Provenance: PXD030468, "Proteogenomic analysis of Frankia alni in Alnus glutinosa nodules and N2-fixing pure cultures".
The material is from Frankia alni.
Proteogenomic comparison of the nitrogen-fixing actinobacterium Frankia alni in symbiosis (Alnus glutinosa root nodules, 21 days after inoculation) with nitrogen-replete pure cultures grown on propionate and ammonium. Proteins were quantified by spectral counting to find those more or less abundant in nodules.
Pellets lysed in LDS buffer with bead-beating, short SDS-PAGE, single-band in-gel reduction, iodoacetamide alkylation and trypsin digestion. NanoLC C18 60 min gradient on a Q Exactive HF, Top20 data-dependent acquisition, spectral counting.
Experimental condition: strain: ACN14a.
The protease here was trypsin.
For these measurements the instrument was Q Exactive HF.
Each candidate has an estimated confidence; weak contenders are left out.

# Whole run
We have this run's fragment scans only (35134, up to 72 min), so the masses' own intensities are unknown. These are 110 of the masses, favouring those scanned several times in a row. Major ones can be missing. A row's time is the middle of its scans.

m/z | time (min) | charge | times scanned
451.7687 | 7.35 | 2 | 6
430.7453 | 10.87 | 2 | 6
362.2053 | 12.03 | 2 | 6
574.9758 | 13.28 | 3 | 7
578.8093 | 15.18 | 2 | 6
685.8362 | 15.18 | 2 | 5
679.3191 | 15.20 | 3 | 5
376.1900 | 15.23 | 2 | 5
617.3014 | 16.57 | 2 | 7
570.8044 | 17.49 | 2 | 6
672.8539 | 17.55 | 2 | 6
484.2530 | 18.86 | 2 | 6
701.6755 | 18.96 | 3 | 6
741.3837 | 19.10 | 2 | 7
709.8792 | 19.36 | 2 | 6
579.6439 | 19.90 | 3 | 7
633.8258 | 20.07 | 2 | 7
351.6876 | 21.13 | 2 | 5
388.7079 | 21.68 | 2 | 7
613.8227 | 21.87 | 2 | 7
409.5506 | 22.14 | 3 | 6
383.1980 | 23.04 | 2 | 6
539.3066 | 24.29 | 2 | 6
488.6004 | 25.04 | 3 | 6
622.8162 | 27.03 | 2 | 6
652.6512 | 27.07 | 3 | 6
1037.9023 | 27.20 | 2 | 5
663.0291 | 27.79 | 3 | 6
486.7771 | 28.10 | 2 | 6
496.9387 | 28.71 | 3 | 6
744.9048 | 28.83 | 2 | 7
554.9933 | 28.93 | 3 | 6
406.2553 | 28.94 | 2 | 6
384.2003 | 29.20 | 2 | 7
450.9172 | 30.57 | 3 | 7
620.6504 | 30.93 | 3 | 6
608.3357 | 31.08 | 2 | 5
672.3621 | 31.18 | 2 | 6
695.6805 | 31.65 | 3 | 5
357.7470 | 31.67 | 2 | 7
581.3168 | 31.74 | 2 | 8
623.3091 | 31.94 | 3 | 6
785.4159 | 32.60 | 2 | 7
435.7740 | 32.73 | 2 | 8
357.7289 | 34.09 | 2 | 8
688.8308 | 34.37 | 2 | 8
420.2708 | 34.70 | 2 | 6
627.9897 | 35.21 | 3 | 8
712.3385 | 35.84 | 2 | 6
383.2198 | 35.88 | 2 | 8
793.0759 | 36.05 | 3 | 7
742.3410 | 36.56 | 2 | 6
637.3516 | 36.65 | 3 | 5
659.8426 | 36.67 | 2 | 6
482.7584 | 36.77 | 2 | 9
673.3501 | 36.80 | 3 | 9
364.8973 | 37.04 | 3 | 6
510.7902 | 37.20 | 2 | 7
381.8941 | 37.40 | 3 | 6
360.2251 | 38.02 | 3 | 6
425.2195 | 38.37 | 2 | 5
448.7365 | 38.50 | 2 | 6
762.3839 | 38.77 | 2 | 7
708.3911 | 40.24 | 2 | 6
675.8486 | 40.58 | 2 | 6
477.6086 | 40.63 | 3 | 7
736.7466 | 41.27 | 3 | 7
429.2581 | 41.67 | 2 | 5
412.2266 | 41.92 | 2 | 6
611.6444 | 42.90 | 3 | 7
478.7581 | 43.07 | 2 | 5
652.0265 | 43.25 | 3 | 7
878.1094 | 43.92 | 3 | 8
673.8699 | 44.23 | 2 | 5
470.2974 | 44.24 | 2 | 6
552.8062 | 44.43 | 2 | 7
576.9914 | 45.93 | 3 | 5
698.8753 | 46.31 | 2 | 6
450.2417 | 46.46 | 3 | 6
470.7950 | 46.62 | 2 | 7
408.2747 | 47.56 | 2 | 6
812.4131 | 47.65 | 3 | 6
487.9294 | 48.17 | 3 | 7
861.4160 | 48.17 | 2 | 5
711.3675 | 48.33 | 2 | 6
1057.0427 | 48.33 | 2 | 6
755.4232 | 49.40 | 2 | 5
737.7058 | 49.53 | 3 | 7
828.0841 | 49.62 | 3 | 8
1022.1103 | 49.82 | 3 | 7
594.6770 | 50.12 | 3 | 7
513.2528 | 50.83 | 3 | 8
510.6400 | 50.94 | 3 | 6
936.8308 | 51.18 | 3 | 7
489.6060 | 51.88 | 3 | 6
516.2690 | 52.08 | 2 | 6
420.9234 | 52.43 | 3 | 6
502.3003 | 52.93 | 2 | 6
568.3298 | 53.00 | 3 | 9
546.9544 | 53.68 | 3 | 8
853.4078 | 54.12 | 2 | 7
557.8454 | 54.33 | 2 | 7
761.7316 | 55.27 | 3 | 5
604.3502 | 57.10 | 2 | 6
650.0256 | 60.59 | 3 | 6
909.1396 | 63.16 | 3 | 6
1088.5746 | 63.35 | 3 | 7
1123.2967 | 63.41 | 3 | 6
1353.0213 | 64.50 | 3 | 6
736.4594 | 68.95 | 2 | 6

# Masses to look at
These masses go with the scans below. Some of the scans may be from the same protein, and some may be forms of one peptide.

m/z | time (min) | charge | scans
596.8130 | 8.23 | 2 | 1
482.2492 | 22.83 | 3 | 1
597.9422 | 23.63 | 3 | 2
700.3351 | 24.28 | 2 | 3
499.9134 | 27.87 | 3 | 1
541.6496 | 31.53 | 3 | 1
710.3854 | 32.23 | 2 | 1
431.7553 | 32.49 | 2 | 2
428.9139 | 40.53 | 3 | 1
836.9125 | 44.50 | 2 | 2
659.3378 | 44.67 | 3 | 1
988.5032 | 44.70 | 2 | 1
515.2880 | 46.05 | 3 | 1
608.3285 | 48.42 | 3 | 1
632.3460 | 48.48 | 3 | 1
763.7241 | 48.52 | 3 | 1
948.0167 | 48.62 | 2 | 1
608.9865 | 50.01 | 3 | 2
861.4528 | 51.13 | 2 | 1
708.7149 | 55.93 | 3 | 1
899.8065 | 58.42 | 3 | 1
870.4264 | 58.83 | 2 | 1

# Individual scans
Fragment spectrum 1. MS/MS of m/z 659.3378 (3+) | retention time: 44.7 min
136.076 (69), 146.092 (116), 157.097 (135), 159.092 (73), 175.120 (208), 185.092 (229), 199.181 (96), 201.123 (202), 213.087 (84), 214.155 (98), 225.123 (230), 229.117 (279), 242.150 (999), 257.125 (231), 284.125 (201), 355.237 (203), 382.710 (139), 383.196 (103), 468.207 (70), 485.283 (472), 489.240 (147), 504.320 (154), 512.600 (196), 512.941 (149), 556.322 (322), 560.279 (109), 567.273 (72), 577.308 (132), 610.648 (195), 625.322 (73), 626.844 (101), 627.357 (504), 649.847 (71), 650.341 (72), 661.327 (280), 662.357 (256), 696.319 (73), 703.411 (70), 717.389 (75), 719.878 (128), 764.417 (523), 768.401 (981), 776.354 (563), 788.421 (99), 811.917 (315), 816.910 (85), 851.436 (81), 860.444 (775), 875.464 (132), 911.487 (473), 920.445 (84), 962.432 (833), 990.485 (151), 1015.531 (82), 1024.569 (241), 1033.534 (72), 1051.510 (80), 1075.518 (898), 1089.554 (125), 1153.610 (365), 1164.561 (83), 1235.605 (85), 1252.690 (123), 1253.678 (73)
Assigned peaks:
175.120: y1
485.283: y5
556.322: y6
627.357: y7
764.417: y8
382.710: y8^2+
911.487: y9
1024.569: y10
1153.610: y11
577.308: y11^2+
1252.690: y12
626.844: y12^2+
662.357: y13^2+
719.878: y14^2+
768.401: y15^2+
811.917: y16^2+
860.444: y17^2+
257.125: b3
851.436: y17-H2O^2+
157.097: internal GV
185.092: internal PS
201.123: internal VE-CO
213.087: internal PD
229.117: internal VE
284.125: internal PDA
468.207: internal PSPDA
625.322: internal PDAVEL
Ranking:
1. GAQPSPDAVELFHAAPGGVR [99%]
Source protein: Dihydroxy-acid dehydratase (ilvD, Q0RAS3)
Apparently also in the isolation window: LQIWDTAGQER, 2+, precursor 658.83. Ions: b2 242.150, y4 489.240, y5 560.279, y6 661.327, y7 776.354, y8 962.432, y9 1075.518

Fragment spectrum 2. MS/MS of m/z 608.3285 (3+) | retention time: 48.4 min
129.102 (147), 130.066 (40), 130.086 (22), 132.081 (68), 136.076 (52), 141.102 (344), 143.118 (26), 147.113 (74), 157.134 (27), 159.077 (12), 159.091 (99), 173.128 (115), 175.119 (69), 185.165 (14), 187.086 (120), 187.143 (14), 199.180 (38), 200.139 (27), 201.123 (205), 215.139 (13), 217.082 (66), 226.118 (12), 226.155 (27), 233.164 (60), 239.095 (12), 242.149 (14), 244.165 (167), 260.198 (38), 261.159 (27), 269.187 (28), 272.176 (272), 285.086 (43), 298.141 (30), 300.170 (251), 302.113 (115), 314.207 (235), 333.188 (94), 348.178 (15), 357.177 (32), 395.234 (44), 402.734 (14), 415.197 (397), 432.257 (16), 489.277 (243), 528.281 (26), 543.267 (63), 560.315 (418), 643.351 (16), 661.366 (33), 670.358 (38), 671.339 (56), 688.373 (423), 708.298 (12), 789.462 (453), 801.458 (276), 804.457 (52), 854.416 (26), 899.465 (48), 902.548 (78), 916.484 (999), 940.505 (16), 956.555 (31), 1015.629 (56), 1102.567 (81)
Assigned peaks: nothing assigned
Ranking: not identified

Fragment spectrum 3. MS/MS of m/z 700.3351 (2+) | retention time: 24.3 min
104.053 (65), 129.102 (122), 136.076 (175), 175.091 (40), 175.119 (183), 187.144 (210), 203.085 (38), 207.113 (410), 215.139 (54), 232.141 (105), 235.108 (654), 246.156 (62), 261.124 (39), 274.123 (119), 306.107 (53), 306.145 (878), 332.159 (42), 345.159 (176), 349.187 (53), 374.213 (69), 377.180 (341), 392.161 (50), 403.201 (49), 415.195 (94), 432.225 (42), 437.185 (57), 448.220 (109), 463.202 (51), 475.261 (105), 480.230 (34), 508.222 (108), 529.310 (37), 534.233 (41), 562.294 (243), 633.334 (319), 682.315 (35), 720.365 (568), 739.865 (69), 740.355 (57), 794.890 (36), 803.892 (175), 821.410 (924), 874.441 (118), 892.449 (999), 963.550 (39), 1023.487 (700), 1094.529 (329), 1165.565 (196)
Assigned peaks:
175.119: y1
246.156: y2
374.213: y4
475.261: y5
562.294: y6
633.334: y7
720.365: y8
821.410: y9
892.449: y10
1023.487: y11
1094.529: y12
1165.565: y13
235.108: b2
306.145: b3
377.180: b4
508.222: b5
874.441: y10-H2O
207.113: a2
349.187: a4
480.230: a5
175.091: internal AM-CO
203.085: internal AM
274.123: internal AAM
345.159: internal AAMA
437.185: internal YAAM
104.053: M immonium
136.076: Y immonium
Ranking:
1. AYAAMATSASTGAAR [99%]
Source protein: Dihydroxy-acid dehydratase (ilvD, Q0RAS3)

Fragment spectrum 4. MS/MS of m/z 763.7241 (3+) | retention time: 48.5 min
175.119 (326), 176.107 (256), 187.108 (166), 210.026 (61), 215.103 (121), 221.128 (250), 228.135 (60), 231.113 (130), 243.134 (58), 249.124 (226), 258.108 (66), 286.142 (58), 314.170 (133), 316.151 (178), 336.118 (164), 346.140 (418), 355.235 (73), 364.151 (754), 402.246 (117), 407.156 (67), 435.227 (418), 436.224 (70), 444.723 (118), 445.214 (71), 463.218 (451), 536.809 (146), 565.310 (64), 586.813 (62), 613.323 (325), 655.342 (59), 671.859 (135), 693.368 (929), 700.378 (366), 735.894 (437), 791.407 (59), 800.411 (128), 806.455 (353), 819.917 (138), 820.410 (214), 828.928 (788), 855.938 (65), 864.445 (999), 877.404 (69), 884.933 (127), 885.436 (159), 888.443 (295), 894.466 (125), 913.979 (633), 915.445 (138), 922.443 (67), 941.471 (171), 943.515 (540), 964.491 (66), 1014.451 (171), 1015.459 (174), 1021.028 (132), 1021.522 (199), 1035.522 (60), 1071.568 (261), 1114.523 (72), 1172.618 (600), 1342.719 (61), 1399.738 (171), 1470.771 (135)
Assigned peaks:
175.119: y1
402.246: y3
565.310: y4
693.368: y6
806.455: y7
943.515: y8
1071.568: y9
1172.618: y10
586.813: y10^2+
1342.719: y12
671.859: y12^2+
1399.738: y13
700.378: y13^2+
1470.771: y14
735.894: y14^2+
800.411: y15^2+
828.928: y16^2+
864.445: y17^2+
913.979: y18^2+
1021.028: y20^2+
249.124: b2
364.151: b3
463.218: b4
791.407: y15-H2O^2+
819.917: y16-H2O^2+
820.410: y16-NH3^2+
855.938: y17-NH3^2+
231.113: b2-H2O
346.140: b3-H2O
445.214: b4-H2O
221.128: a2
435.227: a4
187.108: internal DV-CO
215.103: internal DV
228.135: internal QV
258.108: internal AGE
314.170: internal DVV
316.151: internal TDV
1021.522: y20^2+ 13C
Ranking:
1. FTDVVAGEAGGITQHIGAYQVR [99%]
Source protein: Translation initiation factor IF-2 (infB, Q0RDS4)

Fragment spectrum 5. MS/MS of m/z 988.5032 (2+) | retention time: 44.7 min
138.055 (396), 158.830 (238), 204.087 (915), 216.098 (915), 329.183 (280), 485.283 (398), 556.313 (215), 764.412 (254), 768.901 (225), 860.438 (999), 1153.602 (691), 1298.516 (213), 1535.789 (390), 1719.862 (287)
Same neutral mass as scan 1, in a different charge state and at about the same time. Recurring here: that scan's y5, y6, y8, y11 and y17^2+.
Assigned peaks:
485.283: y5
556.313: y6
764.412: y8
1153.602: y11
1535.789: y15
1719.862: y17
860.438: y17^2+
Ranking:
1. GAQPSPDAVELFHAAPGGVR [90%]
Source protein: Dihydroxy-acid dehydratase (ilvD, Q0RAS3)

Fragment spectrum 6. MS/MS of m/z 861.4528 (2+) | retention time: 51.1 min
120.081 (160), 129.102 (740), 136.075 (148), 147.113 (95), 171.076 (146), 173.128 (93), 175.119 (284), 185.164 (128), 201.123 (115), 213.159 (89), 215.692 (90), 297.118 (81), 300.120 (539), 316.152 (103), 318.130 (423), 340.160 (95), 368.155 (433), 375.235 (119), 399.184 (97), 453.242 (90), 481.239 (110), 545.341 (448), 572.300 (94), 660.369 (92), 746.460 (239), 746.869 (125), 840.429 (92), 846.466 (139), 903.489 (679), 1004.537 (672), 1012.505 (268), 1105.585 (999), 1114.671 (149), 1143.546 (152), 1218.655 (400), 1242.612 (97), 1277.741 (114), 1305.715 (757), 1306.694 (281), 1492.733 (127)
Assigned peaks:
175.119: y1
375.235: y3
545.341: y5
660.369: y6
846.466: y8
903.489: y9
1004.537: y10
1105.585: y11
318.130: b3
171.076: b2-H2O
300.120: b3-H2O
399.184: b4-H2O
173.128: internal SL-CO
201.123: internal SL
316.152: internal EVS
Ranking:
1. STEVSLTTGSVDGLSIR [99%]
Source protein: Molybdenum binding protein putative transcriptional repressor for molybdate uptake (FRAAL6448, Q0RBV9)

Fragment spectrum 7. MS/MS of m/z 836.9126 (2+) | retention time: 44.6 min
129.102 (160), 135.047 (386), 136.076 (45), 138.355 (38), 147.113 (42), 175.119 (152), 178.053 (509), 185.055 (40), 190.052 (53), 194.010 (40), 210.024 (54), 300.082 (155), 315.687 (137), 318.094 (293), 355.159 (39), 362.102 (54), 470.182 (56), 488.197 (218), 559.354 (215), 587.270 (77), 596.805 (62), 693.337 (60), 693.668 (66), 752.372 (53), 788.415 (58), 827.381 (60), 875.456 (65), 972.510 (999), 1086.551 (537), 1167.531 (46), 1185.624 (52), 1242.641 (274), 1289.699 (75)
Assigned peaks:
175.119: y1
559.354: y5
875.456: y8
972.510: y9
1086.551: y10
1185.624: y11
1242.641: y12
318.094: b3
488.197: b5
587.270: b6
185.055: b2-H2O
300.082: b3-H2O
Ranking:
1. DSDLGVNPSNDGTIIR [99%]
Source protein: Ribosome-recycling factor (frr, Q0RDQ6)

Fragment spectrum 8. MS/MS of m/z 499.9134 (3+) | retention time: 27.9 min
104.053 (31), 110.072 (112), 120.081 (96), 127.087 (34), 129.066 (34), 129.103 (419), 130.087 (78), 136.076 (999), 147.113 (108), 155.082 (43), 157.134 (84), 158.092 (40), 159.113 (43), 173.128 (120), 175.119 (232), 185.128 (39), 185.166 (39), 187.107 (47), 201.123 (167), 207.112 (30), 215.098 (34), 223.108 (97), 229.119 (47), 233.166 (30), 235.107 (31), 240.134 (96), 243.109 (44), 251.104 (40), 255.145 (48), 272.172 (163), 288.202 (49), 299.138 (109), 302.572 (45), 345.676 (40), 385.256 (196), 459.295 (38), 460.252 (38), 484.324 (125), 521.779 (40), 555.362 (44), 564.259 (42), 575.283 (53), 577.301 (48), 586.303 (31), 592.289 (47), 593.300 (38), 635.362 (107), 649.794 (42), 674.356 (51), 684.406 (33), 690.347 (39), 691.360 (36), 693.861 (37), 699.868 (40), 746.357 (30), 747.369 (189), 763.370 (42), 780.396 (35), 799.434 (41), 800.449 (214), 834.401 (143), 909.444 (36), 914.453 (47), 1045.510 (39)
Assigned peaks:
175.119: y1
272.172: y2
385.256: y3
484.324: y4
555.362: y5
684.406: y6
799.434: y7
914.453: y8
521.779: y9^2+
586.303: y10^2+
158.092: y1-NH3
255.145: y2-NH3
577.301: y10-H2O^2+
299.138: a2
136.076: Y immonium
Ranking:
1. YYEKDDEAVLPR [99%]
Source protein: Dihydroxy-acid dehydratase (ilvD, Q0RAS3)

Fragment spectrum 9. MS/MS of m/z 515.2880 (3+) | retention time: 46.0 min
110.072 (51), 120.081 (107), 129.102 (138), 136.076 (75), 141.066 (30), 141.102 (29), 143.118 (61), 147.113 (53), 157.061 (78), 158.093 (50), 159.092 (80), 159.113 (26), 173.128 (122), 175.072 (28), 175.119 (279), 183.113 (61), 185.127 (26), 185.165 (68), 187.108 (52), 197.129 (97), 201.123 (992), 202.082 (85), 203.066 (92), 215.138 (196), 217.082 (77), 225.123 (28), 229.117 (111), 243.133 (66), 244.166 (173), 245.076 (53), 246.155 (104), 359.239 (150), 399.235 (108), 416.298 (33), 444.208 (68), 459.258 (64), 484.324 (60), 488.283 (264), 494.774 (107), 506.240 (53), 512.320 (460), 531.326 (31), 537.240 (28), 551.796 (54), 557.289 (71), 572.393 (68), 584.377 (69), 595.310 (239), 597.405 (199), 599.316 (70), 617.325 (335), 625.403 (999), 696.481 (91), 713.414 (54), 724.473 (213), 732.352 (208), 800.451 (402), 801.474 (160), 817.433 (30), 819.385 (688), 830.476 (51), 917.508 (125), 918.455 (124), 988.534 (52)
Assigned peaks:
175.119: y1
246.155: y2
359.239: y3
488.283: y4
617.325: y5
732.352: y6
819.385: y7
918.455: y8
399.235: b3
512.320: b4
625.403: b5
724.473: b6
158.093: y1-NH3
599.316: y5-H2O
484.324: a4
597.405: a5
696.481: a6
159.113: internal VS-CO
175.072: internal SD-CO
185.127: internal LA
187.108: internal VS
203.066: internal SD
215.138: internal LE-CO
217.082: internal DE-CO
225.123: internal LE-H2O
243.133: internal LE
245.076: internal DE
Ranking:
1. RLELLVSDEELAR selected as M+1 [99%]
Source protein: Dihydroxy-acid dehydratase (ilvD, Q0RAS3)

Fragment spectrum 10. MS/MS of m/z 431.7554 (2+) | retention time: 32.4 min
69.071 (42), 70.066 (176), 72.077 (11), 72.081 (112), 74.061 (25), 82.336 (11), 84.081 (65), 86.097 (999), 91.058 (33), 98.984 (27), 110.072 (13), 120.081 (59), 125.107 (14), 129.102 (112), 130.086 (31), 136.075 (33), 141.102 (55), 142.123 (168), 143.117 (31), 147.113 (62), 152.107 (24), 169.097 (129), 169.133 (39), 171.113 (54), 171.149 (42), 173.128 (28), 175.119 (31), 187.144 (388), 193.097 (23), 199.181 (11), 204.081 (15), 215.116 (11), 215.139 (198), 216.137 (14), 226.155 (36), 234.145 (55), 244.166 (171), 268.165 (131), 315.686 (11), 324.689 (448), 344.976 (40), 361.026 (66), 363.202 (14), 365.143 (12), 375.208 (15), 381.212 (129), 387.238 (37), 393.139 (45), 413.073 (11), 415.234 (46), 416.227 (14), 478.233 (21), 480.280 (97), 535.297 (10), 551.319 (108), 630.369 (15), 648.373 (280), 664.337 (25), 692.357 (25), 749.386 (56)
Assigned peaks:
147.113: y1
234.145: y2
381.212: y3
480.280: y4
551.319: y5
648.373: y6
324.689: y6^2+
375.208: y7^2+
215.139: b2
129.102: y1-H2O
130.086: y1-NH3
216.137: y2-H2O
363.202: y3-H2O
630.369: y6-H2O
315.686: y6-H2O^2+
187.144: a2
141.102: internal PA-CO
143.117: internal AV-CO
169.097: internal PA
171.113: internal AV
268.165: internal PAV
415.234: internal PAVF
70.066: P immonium
72.081: V immonium
74.061: T immonium
84.081: K-NH3 immonium
86.097: L/I immonium
120.081: F immonium
Ranking:
1. ITPAVFSK [99%]
Source protein: Ribosome-recycling factor (frr, Q0RDQ6)

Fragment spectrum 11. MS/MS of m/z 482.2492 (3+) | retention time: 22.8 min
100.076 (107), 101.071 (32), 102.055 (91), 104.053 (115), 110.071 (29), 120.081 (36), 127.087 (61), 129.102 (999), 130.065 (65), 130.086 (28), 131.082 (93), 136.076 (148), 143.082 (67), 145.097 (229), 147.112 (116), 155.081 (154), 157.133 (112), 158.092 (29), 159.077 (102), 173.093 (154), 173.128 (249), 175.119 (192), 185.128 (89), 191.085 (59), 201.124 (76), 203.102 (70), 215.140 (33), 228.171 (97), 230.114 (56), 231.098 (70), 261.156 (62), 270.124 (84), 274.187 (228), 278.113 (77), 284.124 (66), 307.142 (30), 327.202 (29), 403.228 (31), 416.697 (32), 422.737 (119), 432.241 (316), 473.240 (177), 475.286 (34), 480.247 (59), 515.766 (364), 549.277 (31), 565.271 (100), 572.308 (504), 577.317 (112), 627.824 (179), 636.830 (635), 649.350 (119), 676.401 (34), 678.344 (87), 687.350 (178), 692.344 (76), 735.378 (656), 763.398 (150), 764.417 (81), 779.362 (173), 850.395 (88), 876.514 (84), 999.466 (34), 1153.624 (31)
Assigned peaks:
175.119: y1
274.187: y2
403.228: y3
422.737: y7^2+
480.247: y8^2+
515.766: y9^2+
572.308: y10^2+
636.830: y11^2+
687.350: y12^2+
173.093: b2
158.092: y1-NH3
627.824: y11-H2O^2+
678.344: y12-H2O^2+
155.081: b2-H2O
284.124: b3-H2O
145.097: a2
102.055: E immonium
Ranking:
1. ATELADREGVEVR [99%]
Source protein: Translation initiation factor IF-2 (infB, Q0RDS4)

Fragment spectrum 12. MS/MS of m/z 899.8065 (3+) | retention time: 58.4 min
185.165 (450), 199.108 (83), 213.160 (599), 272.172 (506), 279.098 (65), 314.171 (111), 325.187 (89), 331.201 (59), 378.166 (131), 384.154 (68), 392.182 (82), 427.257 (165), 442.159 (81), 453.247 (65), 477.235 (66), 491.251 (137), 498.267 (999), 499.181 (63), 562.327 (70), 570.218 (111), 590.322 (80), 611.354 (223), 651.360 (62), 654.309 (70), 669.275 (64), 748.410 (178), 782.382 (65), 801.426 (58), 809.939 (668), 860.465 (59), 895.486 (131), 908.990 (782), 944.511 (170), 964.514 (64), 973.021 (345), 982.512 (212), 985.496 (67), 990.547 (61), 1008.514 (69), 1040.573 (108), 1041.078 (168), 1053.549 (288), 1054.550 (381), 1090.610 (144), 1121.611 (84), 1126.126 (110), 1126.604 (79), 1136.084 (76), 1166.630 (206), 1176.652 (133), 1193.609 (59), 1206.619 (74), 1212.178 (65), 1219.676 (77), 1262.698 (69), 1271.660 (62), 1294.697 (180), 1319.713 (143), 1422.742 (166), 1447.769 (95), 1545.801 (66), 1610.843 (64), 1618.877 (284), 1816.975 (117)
Assigned peaks:
272.172: y2
498.267: y4
611.354: y5
748.410: y6
895.486: y7
982.512: y8
1053.549: y9
1166.630: y10
1294.697: y11
1422.742: y12
1618.877: y14
809.939: y14^2+
860.465: y15^2+
1816.975: y16
908.990: y16^2+
944.511: y17^2+
973.021: y18^2+
1054.550: y19^2+
1136.084: y20^2+
1193.609: y21^2+
213.160: b2
427.257: b4
590.322: b5
964.514: y8-H2O
801.426: y14-NH3^2+
185.165: a2
562.327: a5
199.108: internal PT
279.098: internal DY
314.171: internal VVD
325.187: internal PVQ
378.166: internal VDY
384.154: internal YYG
442.159: internal DYY
453.247: internal PVQQ
477.235: internal VVDY
499.181: internal DYYG
Ranking:
1. IVVDYYGAPTPVQQLASFHIPEPR [99%]
Source protein: Ribosome-recycling factor (frr, Q0RDQ6)

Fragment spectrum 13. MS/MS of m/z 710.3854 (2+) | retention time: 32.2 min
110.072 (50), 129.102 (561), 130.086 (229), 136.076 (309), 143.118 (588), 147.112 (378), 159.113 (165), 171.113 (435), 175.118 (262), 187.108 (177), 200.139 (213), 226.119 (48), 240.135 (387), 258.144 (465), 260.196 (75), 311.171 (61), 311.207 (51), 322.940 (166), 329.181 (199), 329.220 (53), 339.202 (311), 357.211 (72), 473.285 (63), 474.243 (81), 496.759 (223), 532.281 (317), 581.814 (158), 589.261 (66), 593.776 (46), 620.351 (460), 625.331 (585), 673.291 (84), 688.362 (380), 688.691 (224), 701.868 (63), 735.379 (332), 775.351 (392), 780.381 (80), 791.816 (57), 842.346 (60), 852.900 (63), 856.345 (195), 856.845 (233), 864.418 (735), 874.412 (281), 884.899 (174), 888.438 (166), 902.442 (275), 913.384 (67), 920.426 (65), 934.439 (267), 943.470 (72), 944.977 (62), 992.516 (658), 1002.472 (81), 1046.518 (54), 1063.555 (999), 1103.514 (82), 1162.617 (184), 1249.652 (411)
Assigned peaks:
175.118: y1
473.285: y4
620.351: y5
735.379: y6
864.418: y7
992.516: y8
496.759: y8^2+
1063.555: y9
532.281: y9^2+
1162.617: y10
581.814: y10^2+
1249.652: y11
625.331: y11^2+
171.113: b2
258.144: b3
357.211: b4
474.243: b9^2+
1046.518: y9-NH3
240.135: b3-H2O
339.202: b4-H2O
143.118: a2
329.220: a4
701.868: precursor-NH3^2+
159.113: internal VS-CO
187.108: internal VS
200.139: internal AK
311.171: internal AKE-H2O
329.181: internal AKE
Ranking:
1. AVSVAKEDFANIR [99%]
Source protein: Ribosome-recycling factor (frr, Q0RDQ6)

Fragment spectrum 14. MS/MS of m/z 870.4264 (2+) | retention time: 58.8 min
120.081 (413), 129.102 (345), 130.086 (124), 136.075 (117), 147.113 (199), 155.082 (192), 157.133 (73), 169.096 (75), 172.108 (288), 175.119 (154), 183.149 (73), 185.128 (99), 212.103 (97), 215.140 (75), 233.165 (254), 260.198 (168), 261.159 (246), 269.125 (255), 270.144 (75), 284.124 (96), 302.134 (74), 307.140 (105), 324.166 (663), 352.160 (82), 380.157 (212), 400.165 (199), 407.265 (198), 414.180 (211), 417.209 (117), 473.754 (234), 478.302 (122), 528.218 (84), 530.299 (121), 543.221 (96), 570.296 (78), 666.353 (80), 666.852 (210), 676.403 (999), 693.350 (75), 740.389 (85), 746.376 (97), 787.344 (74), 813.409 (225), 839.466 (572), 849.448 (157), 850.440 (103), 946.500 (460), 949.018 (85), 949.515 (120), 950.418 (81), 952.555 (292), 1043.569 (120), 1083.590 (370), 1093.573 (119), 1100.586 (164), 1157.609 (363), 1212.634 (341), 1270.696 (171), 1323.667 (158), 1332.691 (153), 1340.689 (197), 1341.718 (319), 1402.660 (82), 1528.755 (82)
Assigned peaks:
147.113: y1
260.198: y2
407.265: y3
478.302: y4
676.403: y6
839.466: y7
952.555: y8
1083.590: y9
1212.634: y10
1340.689: y11
1528.755: y13
813.409: y14^2+
212.103: b3
269.125: b4
400.165: b5
528.218: b6
129.102: y1-H2O
130.086: y1-NH3
1323.667: y11-NH3
155.082: internal GP
233.165: internal FL-CO
261.159: internal FL
270.144: internal PTA
414.180: internal PGMQ
530.299: internal PTAFL
543.221: internal PGMQE
120.081: F immonium
136.075: Y immonium
Ranking:
1. GGPGMQEMLYPTAFLK [99%]
Source protein: Dihydroxy-acid dehydratase (ilvD, Q0RAS3)

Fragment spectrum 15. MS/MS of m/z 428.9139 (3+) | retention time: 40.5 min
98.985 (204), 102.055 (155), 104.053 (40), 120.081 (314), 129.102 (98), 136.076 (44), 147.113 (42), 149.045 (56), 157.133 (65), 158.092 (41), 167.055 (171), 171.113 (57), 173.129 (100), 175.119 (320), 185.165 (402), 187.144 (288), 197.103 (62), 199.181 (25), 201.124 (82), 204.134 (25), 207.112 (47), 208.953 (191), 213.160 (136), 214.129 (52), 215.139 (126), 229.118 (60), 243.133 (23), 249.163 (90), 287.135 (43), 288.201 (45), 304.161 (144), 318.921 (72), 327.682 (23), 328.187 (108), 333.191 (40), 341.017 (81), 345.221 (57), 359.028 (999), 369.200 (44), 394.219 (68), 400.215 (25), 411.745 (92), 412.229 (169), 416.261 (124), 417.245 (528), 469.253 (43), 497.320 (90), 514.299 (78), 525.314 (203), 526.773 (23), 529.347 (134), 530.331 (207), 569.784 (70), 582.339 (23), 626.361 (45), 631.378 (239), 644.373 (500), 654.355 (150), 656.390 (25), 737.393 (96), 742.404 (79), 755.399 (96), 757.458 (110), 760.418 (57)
Assigned peaks:
175.119: y1
304.161: y2
417.245: y3
530.331: y4
631.378: y5
760.418: y6
214.129: b2
412.229: b4
525.314: b5
654.355: b6
327.682: b6^2+
755.399: b7
158.092: y1-NH3
287.135: y2-NH3
400.215: y3-NH3
742.404: y6-H2O
197.103: b2-NH3
394.219: b4-H2O
737.393: b7-H2O
369.200: b7-H2O^2+
497.320: a5
626.361: a6
102.055: E immonium
Ranking:
1. GRPTLETILER [99%]
Source protein: Translation initiation factor IF-2 (infB, Q0RDS4)

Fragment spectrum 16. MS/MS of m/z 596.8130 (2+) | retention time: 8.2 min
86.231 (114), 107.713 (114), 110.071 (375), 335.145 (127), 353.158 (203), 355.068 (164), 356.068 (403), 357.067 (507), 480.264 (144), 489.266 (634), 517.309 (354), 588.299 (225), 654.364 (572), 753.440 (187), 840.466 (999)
Assigned peaks:
517.309: y5
654.364: y6
753.440: y7
840.466: y8
489.266: y9^2+
353.158: b3
480.264: y9-H2O^2+
335.145: b3-H2O
588.299: precursor-NH3^2+
110.071: H immonium
Ranking:
1. NTHSVHAASLR [99%]
Source protein: Dihydroxy-acid dehydratase (ilvD, Q0RAS3)

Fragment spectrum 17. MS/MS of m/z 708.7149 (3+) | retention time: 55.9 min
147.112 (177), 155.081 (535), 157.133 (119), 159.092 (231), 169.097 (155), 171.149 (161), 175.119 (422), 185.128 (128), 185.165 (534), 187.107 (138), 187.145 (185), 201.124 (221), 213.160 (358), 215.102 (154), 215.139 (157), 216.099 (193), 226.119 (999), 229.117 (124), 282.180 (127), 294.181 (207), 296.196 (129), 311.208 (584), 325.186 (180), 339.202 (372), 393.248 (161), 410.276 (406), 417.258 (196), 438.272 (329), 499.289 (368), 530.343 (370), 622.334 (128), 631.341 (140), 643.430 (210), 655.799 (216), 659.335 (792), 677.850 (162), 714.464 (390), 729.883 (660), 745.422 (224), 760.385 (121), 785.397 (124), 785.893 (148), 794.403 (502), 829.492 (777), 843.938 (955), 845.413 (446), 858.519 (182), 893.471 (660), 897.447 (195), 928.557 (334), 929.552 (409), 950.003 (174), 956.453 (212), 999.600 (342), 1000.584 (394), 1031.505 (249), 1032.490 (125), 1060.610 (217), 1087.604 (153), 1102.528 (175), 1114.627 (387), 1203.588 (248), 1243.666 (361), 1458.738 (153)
Assigned peaks:
175.119: y1
417.258: y3
530.343: y4
643.430: y5
714.464: y6
829.492: y7
928.557: y8
999.600: y9
1114.627: y10
1243.666: y11
622.334: y11^2+
1458.738: y13
729.883: y13^2+
794.403: y14^2+
843.938: y15^2+
893.471: y16^2+
950.003: y17^2+
155.081: b2
226.119: b3
339.202: b4
438.272: b5
677.850: y12-NH3^2+
785.397: y14-H2O^2+
785.893: y14-NH3^2+
311.208: a4
410.276: a5
157.133: internal AL-CO
169.097: internal PA
185.128: internal AL
185.165: internal LV-CO
187.107: internal VD-CO
201.124: internal VE-CO
213.160: internal LV
215.102: internal VD
216.099: internal SQ
229.117: internal VE
282.180: internal PAL
Ranking:
1. GPALVVESQEDAVDAILNKR [99%]
Source protein: Dihydroxy-acid dehydratase (ilvD, Q0RAS3)

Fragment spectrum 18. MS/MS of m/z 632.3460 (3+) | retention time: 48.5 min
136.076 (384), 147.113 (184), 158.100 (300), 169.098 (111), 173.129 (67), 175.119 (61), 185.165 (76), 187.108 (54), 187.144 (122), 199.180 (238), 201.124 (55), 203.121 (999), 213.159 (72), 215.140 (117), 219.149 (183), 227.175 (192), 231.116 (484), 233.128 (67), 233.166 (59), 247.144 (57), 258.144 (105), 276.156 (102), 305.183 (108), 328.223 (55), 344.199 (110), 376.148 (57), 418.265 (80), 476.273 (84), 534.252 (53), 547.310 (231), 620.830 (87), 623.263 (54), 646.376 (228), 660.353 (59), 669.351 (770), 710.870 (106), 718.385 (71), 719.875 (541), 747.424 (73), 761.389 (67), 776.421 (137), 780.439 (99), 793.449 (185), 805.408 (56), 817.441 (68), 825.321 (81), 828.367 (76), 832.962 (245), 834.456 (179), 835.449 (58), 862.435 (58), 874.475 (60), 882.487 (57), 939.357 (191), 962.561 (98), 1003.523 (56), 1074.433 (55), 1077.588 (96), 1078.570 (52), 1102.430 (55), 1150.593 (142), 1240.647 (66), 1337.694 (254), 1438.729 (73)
Assigned peaks:
147.113: y1
276.156: y2
476.273: y4
547.310: y5
747.424: y7
834.456: y8
962.561: y9
1077.588: y10
1240.647: y11
620.830: y11^2+
1337.694: y12
669.351: y12^2+
1438.729: y13
719.875: y13^2+
776.421: y14^2+
832.962: y15^2+
882.487: y16^2+
231.116: b2
344.199: b3
258.144: y2-H2O
817.441: y8-NH3
660.353: y12-H2O^2+
710.870: y13-H2O^2+
203.121: a2
173.129: internal SL-CO
185.165: internal VI-CO
187.144: internal IT-CO
199.180: internal II-CO
201.124: internal SL
213.159: internal VI
215.140: internal IT
227.175: internal II
328.223: internal IIT
376.148: internal PYD
136.076: Y immonium
Ranking:
1. MVIITPYDKSSLASIEK [99%]
Source protein: Ribosome-recycling factor (frr, Q0RDQ6)

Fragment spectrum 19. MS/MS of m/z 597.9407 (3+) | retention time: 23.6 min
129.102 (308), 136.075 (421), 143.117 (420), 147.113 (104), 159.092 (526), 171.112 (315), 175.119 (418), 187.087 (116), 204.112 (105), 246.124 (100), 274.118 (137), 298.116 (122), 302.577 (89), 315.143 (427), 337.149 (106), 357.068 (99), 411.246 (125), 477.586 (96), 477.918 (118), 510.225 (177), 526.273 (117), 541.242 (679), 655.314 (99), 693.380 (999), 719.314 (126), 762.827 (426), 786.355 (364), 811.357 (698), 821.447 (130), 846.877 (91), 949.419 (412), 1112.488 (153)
Assigned peaks:
175.119: y1
411.246: y3
526.273: y4
655.314: y5
786.355: y6
949.419: y7
1112.488: y8
719.314: y11^2+
762.827: y12^2+
811.357: y13^2+
541.242: y13^3+
846.877: y14^2+
171.112: b2
143.117: a2
136.075: Y immonium
Ranking:
1. VAPSSTHYYMEDVHR [99%]
Source protein: Dihydroxy-acid dehydratase (ilvD, Q0RAS3)

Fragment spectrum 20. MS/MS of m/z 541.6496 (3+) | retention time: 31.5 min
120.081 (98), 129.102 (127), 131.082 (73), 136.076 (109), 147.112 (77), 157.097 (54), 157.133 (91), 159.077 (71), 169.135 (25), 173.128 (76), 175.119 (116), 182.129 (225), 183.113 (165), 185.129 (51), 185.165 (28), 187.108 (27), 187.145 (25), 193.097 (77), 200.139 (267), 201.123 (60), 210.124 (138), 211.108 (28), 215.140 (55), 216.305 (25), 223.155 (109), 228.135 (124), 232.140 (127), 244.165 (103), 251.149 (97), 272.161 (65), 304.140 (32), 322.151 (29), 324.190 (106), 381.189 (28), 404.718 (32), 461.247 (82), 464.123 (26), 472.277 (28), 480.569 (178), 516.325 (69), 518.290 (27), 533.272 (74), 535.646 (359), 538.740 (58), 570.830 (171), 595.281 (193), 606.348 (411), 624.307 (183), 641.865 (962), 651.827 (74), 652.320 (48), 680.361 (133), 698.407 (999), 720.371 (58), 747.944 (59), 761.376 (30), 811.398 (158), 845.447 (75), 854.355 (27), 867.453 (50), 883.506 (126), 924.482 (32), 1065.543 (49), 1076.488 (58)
Assigned peaks:
175.119: y1
232.140: y2
883.506: y9
570.830: y11^2+
606.348: y12^2+
641.865: y13^2+
698.407: y14^2+
747.944: y15^2+
228.135: b2
210.124: b2-H2O
211.108: b2-NH3
324.190: b3-NH3
200.139: a2
535.646: precursor-H2O^3+
157.133: internal IA-CO
185.129: internal IA
Ranking:
1. QVIAATRPGGIVVEGR [99%]
Source protein: Cytidylate kinase (cmk, Q0RNI6)

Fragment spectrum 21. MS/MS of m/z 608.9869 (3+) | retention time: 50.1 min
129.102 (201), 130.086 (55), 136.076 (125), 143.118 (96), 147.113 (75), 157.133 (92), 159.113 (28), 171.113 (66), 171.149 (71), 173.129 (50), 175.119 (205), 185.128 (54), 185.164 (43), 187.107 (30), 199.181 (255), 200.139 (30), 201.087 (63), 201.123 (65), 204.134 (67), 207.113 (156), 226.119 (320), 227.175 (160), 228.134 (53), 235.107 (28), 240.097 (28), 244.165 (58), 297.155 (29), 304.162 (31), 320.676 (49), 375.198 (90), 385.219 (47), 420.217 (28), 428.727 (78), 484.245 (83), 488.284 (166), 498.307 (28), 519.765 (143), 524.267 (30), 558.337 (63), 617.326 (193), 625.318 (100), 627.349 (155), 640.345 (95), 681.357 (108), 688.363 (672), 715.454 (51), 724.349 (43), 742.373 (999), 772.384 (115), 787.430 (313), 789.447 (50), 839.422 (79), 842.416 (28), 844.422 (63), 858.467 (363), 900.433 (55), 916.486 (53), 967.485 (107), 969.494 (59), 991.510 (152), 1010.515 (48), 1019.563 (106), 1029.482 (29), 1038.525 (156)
Assigned peaks:
175.119: y1
304.162: y2
375.198: y3
488.284: y4
617.326: y5
688.363: y6
787.430: y7
858.467: y8
385.219: b3
498.307: b4
627.349: b5
742.373: b6
839.422: b7
420.217: b7^2+
967.485: b8
484.245: b8^2+
1038.525: b9
519.765: b9^2+
969.494: y9-NH3
143.118: internal AV-CO
157.133: internal LA-CO
171.113: internal AV
185.128: internal LA
201.087: internal AE
226.119: internal PQ
297.155: internal PQA
Ranking:
1. RIDIEDPQAVAELAER [99%]
Source protein: Cytidylate kinase (cmk, Q0RNI6)

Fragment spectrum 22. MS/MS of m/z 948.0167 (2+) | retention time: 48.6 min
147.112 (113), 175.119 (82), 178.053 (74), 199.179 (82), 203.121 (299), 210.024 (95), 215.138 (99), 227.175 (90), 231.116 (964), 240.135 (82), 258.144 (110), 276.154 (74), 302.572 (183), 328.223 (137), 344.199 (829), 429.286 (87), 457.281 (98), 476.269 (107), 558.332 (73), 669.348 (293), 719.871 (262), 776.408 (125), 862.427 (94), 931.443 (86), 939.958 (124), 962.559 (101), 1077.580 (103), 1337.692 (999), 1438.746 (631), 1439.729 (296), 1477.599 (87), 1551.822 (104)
The same neutral mass as scan 18, at another charge and at about the same time. The peaks in common include that scan's y4, y9, y10, y12, y12^2+, y13, y13^2+ and y14^2+.
Assigned peaks:
147.112: y1
276.154: y2
476.269: y4
962.559: y9
1077.580: y10
1337.692: y12
669.348: y12^2+
1438.746: y13
719.871: y13^2+
1551.822: y14
776.408: y14^2+
231.116: b2
344.199: b3
457.281: b4
558.332: b5
258.144: y2-H2O
203.121: a2
429.286: a4
199.179: internal II-CO
215.138: internal IT
227.175: internal II
328.223: internal IIT
Ranking:
1. MVIITPYDKSSLASIEK [99%]
Source protein: Ribosome-recycling factor (frr, Q0RDQ6)

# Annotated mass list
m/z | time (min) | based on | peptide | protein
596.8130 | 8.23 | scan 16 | NTHSVHAASLR | ilvD
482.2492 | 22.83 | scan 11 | ATELADREGVEVR | infB
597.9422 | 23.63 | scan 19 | VAPSSTHYYMEDVHR | ilvD
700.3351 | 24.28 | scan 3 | AYAAMATSASTGAAR | ilvD
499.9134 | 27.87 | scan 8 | YYEKDDEAVLPR | ilvD
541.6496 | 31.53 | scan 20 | QVIAATRPGGIVVEGR | cmk
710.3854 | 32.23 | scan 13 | AVSVAKEDFANIR | frr
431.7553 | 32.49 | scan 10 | ITPAVFSK | frr
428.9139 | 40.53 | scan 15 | GRPTLETILER | infB
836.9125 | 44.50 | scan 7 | DSDLGVNPSNDGTIIR | frr
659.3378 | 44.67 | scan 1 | GAQPSPDAVELFHAAPGGVR | ilvD
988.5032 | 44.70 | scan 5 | GAQPSPDAVELFHAAPGGVR | ilvD
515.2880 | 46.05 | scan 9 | RLELLVSDEELAR selected as M+1 | ilvD
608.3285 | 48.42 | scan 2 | unknown | -
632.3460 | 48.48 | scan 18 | MVIITPYDKSSLASIEK | frr
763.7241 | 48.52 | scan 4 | FTDVVAGEAGGITQHIGAYQVR | infB
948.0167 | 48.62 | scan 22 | MVIITPYDKSSLASIEK | frr
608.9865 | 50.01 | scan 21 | RIDIEDPQAVAELAER | cmk
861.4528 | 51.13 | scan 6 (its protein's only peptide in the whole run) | STEVSLTTGSVDGLSIR | Molybdenum binding protein putative transcriptional repressor for molybdate uptake (Q0RBV9) (rests on one peptide)
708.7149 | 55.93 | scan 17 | GPALVVESQEDAVDAILNKR | ilvD
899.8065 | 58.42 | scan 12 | IVVDYYGAPTPVQQLASFHIPEPR | frr
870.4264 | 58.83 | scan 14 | GGPGMQEMLYPTAFLK | ilvD

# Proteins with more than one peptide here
- Scans 1, 3, 5, 8, 9, 14, 16, 17 and 19: 8 peptides of Dihydroxy-acid dehydratase (ilvD, Q0RAS3). These scans cover residues 234-245, 302-316, 336-346, 356-375, 439-458, 474-489, 544-556 and 582-596 of its 603 residues.
- Scans 4, 11 and 15: 3 peptides of Translation initiation factor IF-2 (infB, Q0RDS4). These scans cover residues 538-559, 801-811 and 886-898 of its 1021 residues.
- Scans 7, 10, 12, 13, 18 and 22: 5 peptides of Ribosome-recycling factor (frr, Q0RDQ6). These scans cover residues 16-28, 32-80 and 84-99 of its 185 residues.
- Scans 20 and 21: 2 peptides of Cytidylate kinase (cmk, Q0RNI6). These scans cover residues 70-85 and 138-153 of its 249 residues.